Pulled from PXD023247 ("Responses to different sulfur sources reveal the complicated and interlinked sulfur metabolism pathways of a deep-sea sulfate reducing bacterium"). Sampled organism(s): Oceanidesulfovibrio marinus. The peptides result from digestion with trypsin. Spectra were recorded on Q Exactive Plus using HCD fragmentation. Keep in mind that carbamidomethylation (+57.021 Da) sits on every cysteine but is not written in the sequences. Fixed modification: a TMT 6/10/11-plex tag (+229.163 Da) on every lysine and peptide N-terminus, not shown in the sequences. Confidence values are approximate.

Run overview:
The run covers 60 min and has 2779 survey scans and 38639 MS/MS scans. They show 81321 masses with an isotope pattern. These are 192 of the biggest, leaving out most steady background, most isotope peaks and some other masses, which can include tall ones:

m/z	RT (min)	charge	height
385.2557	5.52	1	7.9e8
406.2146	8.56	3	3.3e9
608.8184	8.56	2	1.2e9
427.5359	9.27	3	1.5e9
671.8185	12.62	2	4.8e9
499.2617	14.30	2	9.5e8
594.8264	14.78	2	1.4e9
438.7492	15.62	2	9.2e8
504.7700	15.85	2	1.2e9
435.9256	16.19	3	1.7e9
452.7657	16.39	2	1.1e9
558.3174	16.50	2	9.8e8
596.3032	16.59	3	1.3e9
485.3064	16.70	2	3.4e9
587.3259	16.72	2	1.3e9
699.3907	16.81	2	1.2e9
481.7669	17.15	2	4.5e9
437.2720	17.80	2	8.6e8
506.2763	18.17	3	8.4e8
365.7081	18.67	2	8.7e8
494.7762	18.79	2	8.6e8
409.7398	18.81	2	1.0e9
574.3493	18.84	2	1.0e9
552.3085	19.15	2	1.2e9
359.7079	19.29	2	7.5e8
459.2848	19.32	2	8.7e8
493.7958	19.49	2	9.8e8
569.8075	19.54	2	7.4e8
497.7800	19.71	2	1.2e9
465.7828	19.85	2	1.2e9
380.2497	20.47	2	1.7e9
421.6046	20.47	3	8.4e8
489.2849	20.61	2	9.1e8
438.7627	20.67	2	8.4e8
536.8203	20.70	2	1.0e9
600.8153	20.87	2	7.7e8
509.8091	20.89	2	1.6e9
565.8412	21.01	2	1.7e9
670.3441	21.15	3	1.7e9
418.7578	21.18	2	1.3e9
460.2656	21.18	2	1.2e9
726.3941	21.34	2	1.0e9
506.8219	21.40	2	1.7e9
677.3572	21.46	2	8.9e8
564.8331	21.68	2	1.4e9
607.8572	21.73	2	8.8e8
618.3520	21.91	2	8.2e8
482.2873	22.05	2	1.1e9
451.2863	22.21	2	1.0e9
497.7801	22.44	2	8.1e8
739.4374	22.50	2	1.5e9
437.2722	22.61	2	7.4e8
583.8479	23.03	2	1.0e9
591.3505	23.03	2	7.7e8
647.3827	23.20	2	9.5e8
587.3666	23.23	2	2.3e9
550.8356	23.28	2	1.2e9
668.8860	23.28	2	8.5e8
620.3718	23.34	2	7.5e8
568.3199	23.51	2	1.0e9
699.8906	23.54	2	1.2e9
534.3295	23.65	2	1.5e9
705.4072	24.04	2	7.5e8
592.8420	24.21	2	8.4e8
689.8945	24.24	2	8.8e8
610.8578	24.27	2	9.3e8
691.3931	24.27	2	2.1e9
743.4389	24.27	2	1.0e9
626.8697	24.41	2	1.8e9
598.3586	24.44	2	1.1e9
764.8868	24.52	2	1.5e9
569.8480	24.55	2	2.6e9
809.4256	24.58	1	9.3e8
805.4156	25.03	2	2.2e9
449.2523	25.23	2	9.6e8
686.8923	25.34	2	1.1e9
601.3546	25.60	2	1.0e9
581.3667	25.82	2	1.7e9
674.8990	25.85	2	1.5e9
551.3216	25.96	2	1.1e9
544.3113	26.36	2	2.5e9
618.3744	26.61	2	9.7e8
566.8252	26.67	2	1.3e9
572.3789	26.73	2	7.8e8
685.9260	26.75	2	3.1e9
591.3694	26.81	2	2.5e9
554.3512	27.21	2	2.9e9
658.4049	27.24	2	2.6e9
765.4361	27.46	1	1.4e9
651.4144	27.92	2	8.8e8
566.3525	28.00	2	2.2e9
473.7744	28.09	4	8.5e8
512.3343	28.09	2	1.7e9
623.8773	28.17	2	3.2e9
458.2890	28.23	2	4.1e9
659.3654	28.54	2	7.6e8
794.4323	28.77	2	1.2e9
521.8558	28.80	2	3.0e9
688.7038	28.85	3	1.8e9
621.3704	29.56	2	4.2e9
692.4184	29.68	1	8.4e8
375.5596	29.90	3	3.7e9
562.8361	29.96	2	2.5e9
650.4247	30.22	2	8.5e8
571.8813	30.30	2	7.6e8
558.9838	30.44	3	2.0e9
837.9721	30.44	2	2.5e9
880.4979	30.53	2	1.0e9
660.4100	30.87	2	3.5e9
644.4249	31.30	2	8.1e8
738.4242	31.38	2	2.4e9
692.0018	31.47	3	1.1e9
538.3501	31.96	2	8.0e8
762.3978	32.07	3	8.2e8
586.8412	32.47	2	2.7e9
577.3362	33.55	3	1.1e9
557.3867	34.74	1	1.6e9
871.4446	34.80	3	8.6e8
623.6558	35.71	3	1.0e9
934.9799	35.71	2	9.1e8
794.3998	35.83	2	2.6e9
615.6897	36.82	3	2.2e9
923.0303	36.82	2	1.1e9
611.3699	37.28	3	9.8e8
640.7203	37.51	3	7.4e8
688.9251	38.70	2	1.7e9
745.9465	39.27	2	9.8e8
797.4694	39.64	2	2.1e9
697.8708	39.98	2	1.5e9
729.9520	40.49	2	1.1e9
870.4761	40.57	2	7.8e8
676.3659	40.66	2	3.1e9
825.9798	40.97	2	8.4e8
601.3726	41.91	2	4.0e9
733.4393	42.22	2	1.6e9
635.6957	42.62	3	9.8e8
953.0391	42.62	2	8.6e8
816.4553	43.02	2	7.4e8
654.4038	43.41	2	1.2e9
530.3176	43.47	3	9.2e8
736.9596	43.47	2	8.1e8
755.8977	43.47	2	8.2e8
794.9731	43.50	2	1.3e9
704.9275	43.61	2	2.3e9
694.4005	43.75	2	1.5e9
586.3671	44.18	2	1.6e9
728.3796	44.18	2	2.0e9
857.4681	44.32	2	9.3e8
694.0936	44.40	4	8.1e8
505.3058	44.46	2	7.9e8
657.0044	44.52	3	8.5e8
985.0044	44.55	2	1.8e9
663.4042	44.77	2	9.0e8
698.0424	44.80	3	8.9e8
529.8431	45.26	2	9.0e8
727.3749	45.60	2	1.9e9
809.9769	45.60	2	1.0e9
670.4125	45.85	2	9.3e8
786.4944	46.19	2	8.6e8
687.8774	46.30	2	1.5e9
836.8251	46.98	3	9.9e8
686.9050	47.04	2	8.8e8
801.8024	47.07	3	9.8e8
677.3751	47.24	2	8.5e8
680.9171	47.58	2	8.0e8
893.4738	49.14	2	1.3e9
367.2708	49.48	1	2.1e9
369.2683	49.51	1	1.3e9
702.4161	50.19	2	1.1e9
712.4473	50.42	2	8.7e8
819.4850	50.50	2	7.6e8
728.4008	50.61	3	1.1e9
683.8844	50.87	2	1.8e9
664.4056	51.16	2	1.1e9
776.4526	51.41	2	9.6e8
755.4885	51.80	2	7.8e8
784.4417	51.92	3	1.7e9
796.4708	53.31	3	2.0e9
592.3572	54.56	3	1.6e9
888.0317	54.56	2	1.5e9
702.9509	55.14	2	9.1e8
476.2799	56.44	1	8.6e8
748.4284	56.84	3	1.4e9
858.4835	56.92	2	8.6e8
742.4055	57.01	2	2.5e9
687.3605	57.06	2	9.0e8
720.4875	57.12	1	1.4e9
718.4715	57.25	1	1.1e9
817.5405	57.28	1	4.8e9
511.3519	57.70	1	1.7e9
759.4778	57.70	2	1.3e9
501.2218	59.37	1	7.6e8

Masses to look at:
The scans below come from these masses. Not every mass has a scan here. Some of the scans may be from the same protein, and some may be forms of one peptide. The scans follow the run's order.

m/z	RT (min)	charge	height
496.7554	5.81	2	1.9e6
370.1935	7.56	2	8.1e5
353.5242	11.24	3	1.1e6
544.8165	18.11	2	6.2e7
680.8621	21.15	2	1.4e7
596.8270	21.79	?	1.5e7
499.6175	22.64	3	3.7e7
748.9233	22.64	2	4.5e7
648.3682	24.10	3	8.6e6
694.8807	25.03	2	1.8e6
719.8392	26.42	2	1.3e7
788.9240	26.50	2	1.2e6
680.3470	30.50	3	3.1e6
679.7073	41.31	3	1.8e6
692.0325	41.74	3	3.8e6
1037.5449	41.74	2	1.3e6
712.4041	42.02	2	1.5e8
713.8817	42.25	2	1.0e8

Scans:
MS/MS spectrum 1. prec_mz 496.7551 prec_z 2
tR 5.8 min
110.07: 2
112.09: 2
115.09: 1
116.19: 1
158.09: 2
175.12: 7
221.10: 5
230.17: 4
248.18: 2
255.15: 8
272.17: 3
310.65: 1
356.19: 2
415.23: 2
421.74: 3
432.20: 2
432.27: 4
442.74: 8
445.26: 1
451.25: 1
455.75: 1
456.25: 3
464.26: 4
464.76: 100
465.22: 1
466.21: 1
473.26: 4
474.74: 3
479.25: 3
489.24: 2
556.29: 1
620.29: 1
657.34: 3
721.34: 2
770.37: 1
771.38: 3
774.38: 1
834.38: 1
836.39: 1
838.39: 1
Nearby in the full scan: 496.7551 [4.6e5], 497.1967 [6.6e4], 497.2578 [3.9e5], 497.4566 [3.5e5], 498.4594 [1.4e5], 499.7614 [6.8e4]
Potential peptides:
1) GGEM[+15.9949]TPR, probability 80%
2) another sequence or form, probability 20%
Protein: DUF1385 domain-containing protein (DQK91_21670, A0A6P1ZB33), if the peptide is right
Annotation: {"imm R-NH3": 112.09, "y1-NH3": 158.09, "y1": 175.12, "tag ion": 230.17, "y2-NH3": 255.15, "y2": 272.17, "y3-NH3": 356.19, "a3": 445.26, "y4-CH4SO": 456.25, "precursor-CH4SO++": 464.76, "b3": 473.26, "b4-CH4SO": 556.29, "b4": 620.29, "b5-CH4SO": 657.34, "b5": 721.34}

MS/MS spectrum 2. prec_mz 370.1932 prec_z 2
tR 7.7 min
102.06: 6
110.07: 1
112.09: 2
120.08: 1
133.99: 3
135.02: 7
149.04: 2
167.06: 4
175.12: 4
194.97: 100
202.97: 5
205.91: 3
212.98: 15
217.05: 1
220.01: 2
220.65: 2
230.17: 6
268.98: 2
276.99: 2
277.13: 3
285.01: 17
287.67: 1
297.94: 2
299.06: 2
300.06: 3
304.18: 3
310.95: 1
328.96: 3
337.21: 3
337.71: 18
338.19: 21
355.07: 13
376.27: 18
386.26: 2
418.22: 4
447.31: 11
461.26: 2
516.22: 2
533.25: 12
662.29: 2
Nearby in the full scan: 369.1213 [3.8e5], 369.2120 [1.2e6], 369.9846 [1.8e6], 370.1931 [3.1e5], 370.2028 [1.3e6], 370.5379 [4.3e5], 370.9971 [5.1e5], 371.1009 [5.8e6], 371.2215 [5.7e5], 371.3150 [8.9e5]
Potential peptides: unknown

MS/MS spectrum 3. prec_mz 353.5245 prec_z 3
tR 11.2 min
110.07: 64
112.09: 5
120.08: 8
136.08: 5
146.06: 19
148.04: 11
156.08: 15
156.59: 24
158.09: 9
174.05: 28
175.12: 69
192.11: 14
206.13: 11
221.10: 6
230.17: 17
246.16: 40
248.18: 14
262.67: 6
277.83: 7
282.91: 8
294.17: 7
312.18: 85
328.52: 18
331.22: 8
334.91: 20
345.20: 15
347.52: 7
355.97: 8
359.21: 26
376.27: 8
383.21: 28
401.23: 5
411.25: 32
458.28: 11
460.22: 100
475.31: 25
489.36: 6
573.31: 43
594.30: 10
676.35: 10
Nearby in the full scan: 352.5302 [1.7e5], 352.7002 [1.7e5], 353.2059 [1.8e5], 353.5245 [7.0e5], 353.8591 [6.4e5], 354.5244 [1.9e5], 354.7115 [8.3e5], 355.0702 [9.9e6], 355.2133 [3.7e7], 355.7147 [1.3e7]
Potential peptides: unidentified

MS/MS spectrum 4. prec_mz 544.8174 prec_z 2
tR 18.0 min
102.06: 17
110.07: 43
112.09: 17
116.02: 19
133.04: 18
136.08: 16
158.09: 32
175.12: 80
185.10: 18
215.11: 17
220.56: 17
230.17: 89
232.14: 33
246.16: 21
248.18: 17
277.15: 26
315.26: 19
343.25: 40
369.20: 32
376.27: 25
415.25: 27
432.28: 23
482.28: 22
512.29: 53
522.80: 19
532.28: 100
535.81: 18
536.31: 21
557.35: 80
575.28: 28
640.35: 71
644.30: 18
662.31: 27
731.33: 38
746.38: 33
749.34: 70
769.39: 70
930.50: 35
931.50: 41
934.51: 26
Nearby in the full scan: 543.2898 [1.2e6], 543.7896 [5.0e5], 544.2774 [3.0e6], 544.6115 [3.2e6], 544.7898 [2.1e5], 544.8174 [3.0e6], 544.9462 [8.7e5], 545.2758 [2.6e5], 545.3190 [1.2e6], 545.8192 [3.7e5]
Potential peptides:
1) LVDATQGR, probability 98%
Protein: Putative regulatory protein DQK91_20625 (DQK91_20625, A0A6P1ZE69)
Annotation: {"imm R-NH3": 112.09, "y1-NH3": 158.09, "y1": 175.12, "y2-NH3": 215.11, "tag ion": 230.17, "y2": 232.14, "a1": 315.26, "b1": 343.25, "y5": 532.28, "precursor-H2O++": 535.81, "precursor-H2O++ isotope": 536.31, "b3": 557.35, "y7": 746.38}
Probably co-isolated: NACSSIEGTLHGR, charge 3, m/z 544.28; its peaks: y3 369.20, b2 415.25, y4 482.28, b3 575.28, y6 640.35, b4 662.31, b5 749.34, y7 769.39

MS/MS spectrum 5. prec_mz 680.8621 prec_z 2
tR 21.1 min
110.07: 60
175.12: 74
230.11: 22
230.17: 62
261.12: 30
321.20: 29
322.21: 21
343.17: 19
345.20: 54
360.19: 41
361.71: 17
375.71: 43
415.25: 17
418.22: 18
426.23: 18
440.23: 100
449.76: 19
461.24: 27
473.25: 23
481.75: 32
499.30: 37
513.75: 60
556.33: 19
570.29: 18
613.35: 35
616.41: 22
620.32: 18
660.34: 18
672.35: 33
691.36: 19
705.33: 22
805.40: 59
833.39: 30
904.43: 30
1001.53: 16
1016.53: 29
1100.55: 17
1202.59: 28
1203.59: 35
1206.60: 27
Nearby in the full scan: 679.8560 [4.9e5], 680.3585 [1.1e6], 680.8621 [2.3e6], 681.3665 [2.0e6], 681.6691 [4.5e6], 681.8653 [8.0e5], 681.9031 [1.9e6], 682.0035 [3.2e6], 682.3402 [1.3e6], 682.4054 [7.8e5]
Potential peptides:
1) DQFANPVGQR, probability 99%
Protein: RsbT co-antagonist protein RsbRD N-terminal domain-containing protein (DQK91_17330, A0A6P1ZC14)
Annotation: {"y1": 175.12, "tag ion": 230.17, "y3-NH3": 343.17, "b1": 345.20, "b2": 473.25, "b3": 620.32, "precursor-NH3++": 672.35, "b4": 691.36, "b5": 805.40, "b7": 1001.53, "y9": 1016.53}
Probably co-isolated: NAPTHEM[+15.9949]LAQASEWGR, charge 3, m/z 681.67; its peaks: b2 415.25, y3 418.22, b4 613.35, y6 705.33, y7 833.39, y8 904.43

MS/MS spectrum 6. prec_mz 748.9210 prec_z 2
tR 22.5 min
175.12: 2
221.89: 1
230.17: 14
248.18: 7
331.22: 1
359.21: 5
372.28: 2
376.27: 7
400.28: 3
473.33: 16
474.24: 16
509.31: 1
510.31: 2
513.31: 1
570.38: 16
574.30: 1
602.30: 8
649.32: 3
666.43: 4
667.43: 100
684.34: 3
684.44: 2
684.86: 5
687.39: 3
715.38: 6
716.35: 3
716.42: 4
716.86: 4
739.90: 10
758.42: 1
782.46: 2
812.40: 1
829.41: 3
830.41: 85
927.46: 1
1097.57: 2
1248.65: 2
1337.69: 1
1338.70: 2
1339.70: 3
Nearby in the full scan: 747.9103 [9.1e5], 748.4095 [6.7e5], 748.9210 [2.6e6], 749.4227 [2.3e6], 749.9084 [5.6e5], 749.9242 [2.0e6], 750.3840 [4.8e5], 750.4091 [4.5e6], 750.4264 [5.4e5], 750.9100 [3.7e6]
Potential peptides:
1) EDQIDPPPK, probability 99%
Protein: Chemotaxis protein CheW (E8L03_14600, A0ABX6NHG7)
Annotation: {"tag ion": 230.17, "a1": 331.22, "b1": 359.21, "y1": 376.27, "y2": 473.33, "b2": 474.24, "y3": 570.38, "a3": 574.30, "b3": 602.30, "y4": 667.43, "a4": 687.39, "b4": 715.38, "y5": 782.46, "b5-H2O": 812.40, "b5": 830.41, "b6": 927.46}

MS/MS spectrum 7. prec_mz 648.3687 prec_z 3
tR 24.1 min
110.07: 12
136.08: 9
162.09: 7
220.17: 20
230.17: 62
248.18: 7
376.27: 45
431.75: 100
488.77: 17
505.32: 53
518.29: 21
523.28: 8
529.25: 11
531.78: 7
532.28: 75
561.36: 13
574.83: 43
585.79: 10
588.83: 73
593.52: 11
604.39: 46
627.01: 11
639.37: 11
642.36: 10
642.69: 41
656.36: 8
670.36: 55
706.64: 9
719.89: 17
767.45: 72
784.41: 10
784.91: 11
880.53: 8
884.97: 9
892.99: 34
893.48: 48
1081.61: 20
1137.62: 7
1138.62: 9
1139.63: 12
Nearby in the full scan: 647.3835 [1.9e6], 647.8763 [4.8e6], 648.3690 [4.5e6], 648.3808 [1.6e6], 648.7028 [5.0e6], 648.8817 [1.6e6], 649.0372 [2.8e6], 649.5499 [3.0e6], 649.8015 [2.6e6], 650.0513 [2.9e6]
Potential peptides:
1) KCDNSIYVEK, probability 99%
Protein: DUF1385 domain-containing protein (DQK91_21670, A0A6P1ZB33)
Annotation: {"imm Y": 136.08, "tag ion": 230.17, "y1": 376.27, "b3++": 431.75, "b4++": 488.77, "y2": 505.32, "b5-H2O++": 523.28, "b5++": 532.28, "b6++": 588.83, "y3": 604.39, "precursor-H2O+++": 642.36, "precursor-NH3+++": 642.69, "b7++": 670.36, "b8++": 719.89, "y4": 767.45, "b9++": 784.41, "b9++ isotope": 784.91, "y5": 880.53, "y7": 1081.61}

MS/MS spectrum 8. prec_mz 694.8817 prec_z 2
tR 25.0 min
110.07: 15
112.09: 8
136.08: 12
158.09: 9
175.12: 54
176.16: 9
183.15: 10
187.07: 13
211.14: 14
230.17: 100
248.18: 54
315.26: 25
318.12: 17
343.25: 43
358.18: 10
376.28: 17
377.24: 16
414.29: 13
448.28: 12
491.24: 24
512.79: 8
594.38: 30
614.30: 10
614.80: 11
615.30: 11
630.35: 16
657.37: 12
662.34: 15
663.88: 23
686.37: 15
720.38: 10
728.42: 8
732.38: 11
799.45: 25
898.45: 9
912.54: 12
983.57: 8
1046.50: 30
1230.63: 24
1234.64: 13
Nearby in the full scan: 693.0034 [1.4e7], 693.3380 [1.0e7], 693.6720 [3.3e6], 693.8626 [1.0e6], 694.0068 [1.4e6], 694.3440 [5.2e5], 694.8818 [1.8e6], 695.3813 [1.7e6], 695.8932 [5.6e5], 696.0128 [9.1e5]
Potential peptides:
1) IANEAAIAACR, probability 99%
Protein: Aspartoacylase (E8L03_20120, A0ABX6NN76)
Annotation: {"imm R-NH3": 112.09, "y1-NH3": 158.09, "y1": 175.12, "tag ion": 230.17, "a1": 315.26, "y2-NH3": 318.12, "b1": 343.25, "y7-NH3++": 358.18, "b2": 414.29, "b4": 657.37, "precursor-NH3++": 686.37, "b5": 728.42, "y7": 732.38, "b6": 799.45, "b7": 912.54, "b8": 983.57, "y10": 1046.50}

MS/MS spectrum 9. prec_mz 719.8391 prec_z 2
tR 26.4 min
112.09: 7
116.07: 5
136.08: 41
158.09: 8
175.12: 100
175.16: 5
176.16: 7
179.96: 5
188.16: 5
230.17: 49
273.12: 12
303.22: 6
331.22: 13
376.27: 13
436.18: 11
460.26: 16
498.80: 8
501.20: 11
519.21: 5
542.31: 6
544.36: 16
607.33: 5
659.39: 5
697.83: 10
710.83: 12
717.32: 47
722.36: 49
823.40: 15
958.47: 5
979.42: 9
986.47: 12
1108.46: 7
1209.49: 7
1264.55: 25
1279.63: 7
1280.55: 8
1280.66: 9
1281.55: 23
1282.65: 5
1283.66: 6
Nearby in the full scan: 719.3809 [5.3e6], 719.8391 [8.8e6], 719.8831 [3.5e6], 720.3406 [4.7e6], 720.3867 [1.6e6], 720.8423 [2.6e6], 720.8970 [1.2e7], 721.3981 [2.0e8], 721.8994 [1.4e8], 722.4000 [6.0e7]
Potential peptides:
1) TEFDTYYDR, probability 99%
Protein: Autotransporter secretion outer membrane protein TamA (E8L03_14910, A0ABX6NHN7)
Annotation: {"imm R-NH3": 112.09, "imm Y": 136.08, "y1-NH3": 158.09, "y1": 175.12, "tag ion": 230.17, "y2-NH3": 273.12, "a1": 303.22, "b1": 331.22, "y3-NH3": 436.18, "b2": 460.26, "b3": 607.33, "precursor-H2O++": 710.83, "y5": 717.32, "b4": 722.36, "b5": 823.40, "a6": 958.47, "y7": 979.42, "b6": 986.47, "y8": 1108.46, "b8": 1264.55}

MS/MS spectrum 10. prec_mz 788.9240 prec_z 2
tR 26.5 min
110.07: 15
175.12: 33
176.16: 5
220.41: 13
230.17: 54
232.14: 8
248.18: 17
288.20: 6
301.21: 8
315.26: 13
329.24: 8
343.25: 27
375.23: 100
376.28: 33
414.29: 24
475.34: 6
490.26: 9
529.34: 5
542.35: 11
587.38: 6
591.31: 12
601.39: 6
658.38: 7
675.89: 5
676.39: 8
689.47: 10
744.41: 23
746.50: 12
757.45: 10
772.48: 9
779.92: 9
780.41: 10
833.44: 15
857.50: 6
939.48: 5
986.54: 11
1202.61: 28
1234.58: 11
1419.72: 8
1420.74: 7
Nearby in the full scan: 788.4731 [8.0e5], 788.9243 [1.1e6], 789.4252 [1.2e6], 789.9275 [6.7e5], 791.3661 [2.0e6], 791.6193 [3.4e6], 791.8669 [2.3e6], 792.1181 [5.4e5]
Potential peptides:
1) IAQSDIETDSLR, probability 99%
Protein: Protein-export membrane protein SecF (secF, A0A6P1ZKZ6)
Annotation: {"y1": 175.12, "tag ion": 230.17, "y2": 288.20, "a1": 315.26, "b1": 343.25, "y3": 375.23, "b2": 414.29, "y4": 490.26, "b3": 542.35, "y5": 591.31, "b5": 744.41, "precursor-H2O++": 779.92, "precursor-NH3++": 780.41, "y7": 833.44, "b6": 857.50, "b7": 986.54, "b9": 1202.61, "y11": 1234.58}

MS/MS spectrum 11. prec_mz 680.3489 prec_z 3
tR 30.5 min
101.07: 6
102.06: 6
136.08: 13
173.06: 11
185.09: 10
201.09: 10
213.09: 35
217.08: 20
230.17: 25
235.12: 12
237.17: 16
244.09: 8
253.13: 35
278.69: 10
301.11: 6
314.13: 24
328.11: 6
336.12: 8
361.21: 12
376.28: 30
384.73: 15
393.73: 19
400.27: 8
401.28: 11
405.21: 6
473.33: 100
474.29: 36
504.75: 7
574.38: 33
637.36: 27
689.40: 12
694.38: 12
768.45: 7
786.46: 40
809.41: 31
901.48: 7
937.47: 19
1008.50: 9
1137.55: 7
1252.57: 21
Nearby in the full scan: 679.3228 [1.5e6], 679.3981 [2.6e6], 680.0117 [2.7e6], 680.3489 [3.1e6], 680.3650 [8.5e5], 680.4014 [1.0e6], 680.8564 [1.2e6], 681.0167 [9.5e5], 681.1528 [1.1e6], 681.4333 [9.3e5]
Potential peptides:
1) MIYGDQAEDPDTPK at M+1, probability 99%
Protein: RsbT co-antagonist protein RsbRD N-terminal domain-containing protein (DQK91_17330, A0A6P1ZC14)
Annotation: {"imm Q": 101.07, "imm E": 102.06, "imm Y": 136.08, "int. GD": 173.06, "int. DP-CO": 185.09, "int. AE": 201.09, "int. DP": 213.09, "int. DT": 217.08, "tag ion": 230.17, "y2++": 237.17, "int. DQ": 244.09, "y3-H2O++": 278.69, "int. GDQ": 301.11, "int. PDT": 314.13, "int. DPD": 328.11, "int. YGD": 336.12, "b1": 361.21, "y1": 376.28, "y5-H2O++": 384.73, "y5++": 393.73, "y2": 473.33, "b2": 474.29, "y3": 574.38, "b3": 637.36, "y4": 689.40, "b4": 694.38, "y5-H2O": 768.45, "y5": 786.46, "b5": 809.41, "y6": 901.48, "b6": 937.47, "b7": 1008.50, "b8": 1137.55, "b9": 1252.57}

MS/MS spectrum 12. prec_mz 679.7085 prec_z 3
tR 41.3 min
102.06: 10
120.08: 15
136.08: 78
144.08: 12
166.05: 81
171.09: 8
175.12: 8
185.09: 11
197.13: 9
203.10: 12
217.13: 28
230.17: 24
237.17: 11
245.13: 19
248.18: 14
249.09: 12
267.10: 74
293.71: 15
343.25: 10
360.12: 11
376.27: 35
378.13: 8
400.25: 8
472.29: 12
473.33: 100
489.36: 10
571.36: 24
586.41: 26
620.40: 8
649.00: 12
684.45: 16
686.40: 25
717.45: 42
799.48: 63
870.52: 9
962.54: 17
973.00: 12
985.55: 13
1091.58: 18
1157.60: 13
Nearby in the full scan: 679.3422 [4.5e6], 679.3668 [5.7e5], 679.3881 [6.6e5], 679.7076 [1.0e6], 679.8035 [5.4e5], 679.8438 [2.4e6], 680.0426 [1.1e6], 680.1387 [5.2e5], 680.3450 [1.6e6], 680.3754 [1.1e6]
Potential peptides:
1) VQTQLADN[+0.9840]GYPFPK, probability 95%
Protein: Autotransporter secretion outer membrane protein TamA (E8L03_14910, A0ABX6NHN7)
Annotation: {"imm F": 120.08, "imm Y": 136.08, "int. PF-CO": 217.13, "tag ion": 230.17, "y2++": 237.17, "int. PF": 245.13, "y1": 376.27, "y2": 473.33, "y3": 620.40, "b4": 686.40, "y4": 717.45, "b6": 870.52, "b7": 985.55, "b9": 1157.60}

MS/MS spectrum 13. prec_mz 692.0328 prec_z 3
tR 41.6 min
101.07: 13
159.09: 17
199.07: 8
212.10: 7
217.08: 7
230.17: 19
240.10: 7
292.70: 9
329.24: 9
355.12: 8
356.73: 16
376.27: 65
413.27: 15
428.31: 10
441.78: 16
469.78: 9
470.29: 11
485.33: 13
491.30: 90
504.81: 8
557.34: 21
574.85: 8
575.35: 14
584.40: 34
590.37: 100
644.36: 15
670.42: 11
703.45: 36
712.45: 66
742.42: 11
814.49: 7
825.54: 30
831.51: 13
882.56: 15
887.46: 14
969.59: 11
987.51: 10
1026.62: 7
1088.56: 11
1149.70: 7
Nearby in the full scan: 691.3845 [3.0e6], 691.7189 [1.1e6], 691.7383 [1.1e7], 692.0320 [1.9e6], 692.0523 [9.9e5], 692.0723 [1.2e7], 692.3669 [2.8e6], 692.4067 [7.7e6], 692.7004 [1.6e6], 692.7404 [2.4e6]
Potential peptides:
1) GAAGASWGVTSDDLPATLR, probability 90%
Protein: Autotransporter secretion outer membrane protein TamA (E8L03_14910, A0ABX6NHN7)
Annotation: {"imm W": 159.09, "tag ion": 230.17, "y5": 557.34, "b6": 644.36, "y6": 670.42, "b8": 887.46, "y9": 987.51, "y10": 1088.56}
Probably co-isolated: VVGVQLGSGSEQLVDK, charge 3, m/z 691.74; its peaks: y1 376.27, b2 428.31, b3 485.33, y2 491.30, b4 584.40, y3 590.37, y4 703.45, b5 712.45, b6 825.54, y5 831.51, b7 882.56, b8 969.59, b9 1026.62

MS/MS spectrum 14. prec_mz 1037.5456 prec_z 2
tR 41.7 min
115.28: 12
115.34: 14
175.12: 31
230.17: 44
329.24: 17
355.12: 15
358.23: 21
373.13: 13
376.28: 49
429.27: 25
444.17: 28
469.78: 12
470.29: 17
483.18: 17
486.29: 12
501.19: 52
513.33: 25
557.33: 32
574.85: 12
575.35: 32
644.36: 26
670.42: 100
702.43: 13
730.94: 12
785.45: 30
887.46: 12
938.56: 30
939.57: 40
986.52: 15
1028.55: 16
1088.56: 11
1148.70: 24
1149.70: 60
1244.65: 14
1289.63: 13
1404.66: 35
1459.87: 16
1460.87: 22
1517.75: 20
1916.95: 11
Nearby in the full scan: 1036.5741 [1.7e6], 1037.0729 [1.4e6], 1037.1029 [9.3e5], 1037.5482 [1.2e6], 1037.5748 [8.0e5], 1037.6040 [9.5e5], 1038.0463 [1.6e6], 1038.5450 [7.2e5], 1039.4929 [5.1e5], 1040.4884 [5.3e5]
Same neutral mass as scan 13, at another charge and at about the same time. Recurring here: that scan's b6, b8, y6 and y10.
Potential peptides:
1) GAAGASWGVTSDDLPATLR, probability 99%
Protein: Autotransporter secretion outer membrane protein TamA (E8L03_14910, A0ABX6NHN7)
Annotation: {"y1": 175.12, "tag ion": 230.17, "b2": 358.23, "b3": 429.27, "b4": 486.29, "b6": 644.36, "y6": 670.42, "y7": 785.45, "b8": 887.46, "b9": 986.52, "y10": 1088.56, "y12": 1244.65, "b12": 1289.63, "b13": 1404.66, "b14": 1517.75}

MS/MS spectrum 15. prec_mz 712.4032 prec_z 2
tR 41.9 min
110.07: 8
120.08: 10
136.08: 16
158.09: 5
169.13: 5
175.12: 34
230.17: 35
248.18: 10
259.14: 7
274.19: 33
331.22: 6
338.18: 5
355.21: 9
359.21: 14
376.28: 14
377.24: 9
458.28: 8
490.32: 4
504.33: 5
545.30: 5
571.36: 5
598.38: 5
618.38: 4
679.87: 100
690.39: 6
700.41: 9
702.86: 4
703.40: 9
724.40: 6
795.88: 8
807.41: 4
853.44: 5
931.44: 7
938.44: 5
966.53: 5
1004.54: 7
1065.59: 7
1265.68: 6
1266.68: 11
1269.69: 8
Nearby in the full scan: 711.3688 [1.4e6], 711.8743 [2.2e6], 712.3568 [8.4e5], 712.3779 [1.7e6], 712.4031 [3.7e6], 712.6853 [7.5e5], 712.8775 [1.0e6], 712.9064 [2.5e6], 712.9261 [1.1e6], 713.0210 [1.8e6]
Potential peptides:
1) EVLEFTSITR, probability 99%
Protein: Chemotaxis protein CheW (E8L03_14600, A0ABX6NHG7)
Annotation: {"imm F": 120.08, "y1-NH3": 158.09, "y1": 175.12, "tag ion": 230.17, "y2-NH3": 259.14, "a1": 331.22, "b1": 359.21, "b2": 458.28, "b3": 571.36, "b4": 700.41, "precursor-H2O++": 703.40, "y6": 724.40, "y7": 853.44, "y8": 966.53, "y9": 1065.59}

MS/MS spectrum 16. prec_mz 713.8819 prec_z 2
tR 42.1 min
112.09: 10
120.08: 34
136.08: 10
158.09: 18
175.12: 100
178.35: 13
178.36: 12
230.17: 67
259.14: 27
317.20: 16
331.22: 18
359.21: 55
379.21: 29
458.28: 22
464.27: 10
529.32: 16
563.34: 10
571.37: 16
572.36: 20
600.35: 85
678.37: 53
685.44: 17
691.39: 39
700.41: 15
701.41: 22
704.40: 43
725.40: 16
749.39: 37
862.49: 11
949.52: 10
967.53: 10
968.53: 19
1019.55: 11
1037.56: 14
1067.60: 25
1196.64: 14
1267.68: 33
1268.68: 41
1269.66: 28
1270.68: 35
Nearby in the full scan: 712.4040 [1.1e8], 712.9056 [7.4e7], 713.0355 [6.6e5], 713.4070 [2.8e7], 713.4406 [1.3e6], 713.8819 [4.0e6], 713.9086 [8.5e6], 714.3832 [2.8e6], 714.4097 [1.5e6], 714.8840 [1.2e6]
Potential peptides:
1) SFVDIAGEGFR, probability 99%
Protein: Alpha/beta hydrolase (E8L03_12755, A0ABX6NGL7)
Annotation: {"imm R-NH3": 112.09, "imm F": 120.08, "y1-NH3": 158.09, "y1": 175.12, "tag ion": 230.17, "b1": 317.20, "y3": 379.21, "b2": 464.27, "b3": 563.34, "b4": 678.37, "y7": 749.39, "b6": 862.49}

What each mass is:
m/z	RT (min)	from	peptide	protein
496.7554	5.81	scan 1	GGEM[+15.9949]TPR (uncertain)	DUF1385 domain-containing protein (A0A6P1ZB33), if the peptide is right
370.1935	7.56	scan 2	unassigned	-
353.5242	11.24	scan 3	unassigned	-
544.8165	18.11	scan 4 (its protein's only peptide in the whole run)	LVDATQGR	Putative regulatory protein DQK91_20625 (A0A6P1ZE69) (rests on one peptide)
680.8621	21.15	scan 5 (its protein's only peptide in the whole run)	DQFANPVGQR	RsbT co-antagonist protein RsbRD N-terminal domain-containing protein (A0A6P1ZC14) (rests on one peptide)
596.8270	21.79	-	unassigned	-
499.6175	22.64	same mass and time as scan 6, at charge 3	EDQIDPPPK	Chemotaxis protein CheW (A0ABX6NHG7)
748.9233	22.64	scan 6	EDQIDPPPK	Chemotaxis protein CheW (A0ABX6NHG7)
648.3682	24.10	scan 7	KCDNSIYVEK	DUF1385 domain-containing protein (A0A6P1ZB33)
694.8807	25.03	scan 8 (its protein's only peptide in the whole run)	IANEAAIAACR	Aspartoacylase (A0ABX6NN76) (rests on one peptide)
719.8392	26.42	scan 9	TEFDTYYDR	Autotransporter secretion outer membrane protein TamA (A0ABX6NHN7)
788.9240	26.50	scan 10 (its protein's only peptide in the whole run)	IAQSDIETDSLR	secF (rests on one peptide)
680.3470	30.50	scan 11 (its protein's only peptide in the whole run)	MIYGDQAEDPDTPK at M+1	RsbT co-antagonist protein RsbRD N-terminal domain-containing protein (A0A6P1ZC14) (rests on one peptide)
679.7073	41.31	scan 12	VQTQLADN[+0.9840]GYPFPK	Autotransporter secretion outer membrane protein TamA (A0ABX6NHN7)
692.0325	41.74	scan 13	GAAGASWGVTSDDLPATLR	Autotransporter secretion outer membrane protein TamA (A0ABX6NHN7)
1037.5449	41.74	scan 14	GAAGASWGVTSDDLPATLR	Autotransporter secretion outer membrane protein TamA (A0ABX6NHN7)
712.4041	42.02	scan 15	EVLEFTSITR	Chemotaxis protein CheW (A0ABX6NHG7)
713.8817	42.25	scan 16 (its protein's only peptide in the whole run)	SFVDIAGEGFR	Alpha/beta hydrolase (A0ABX6NGL7) (rests on one peptide)

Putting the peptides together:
- Scans 5 and 11: 2 peptides of RsbT co-antagonist protein RsbRD N-terminal domain-containing protein (DQK91_17330, A0A6P1ZC14). These scans cover residues 39-48 and 165-178 of its 179 residues.
- Scans 6 and 15: 2 peptides of Chemotaxis protein CheW (E8L03_14600, A0ABX6NHG7). These scans cover residues 31-40 and 110-118 of its 172 residues.
- Scans 9, 12, 13 and 14: 3 peptides of Autotransporter secretion outer membrane protein TamA (E8L03_14910, A0ABX6NHN7). These scans cover residues 176-189, 249-257 and 485-503 of its 616 residues.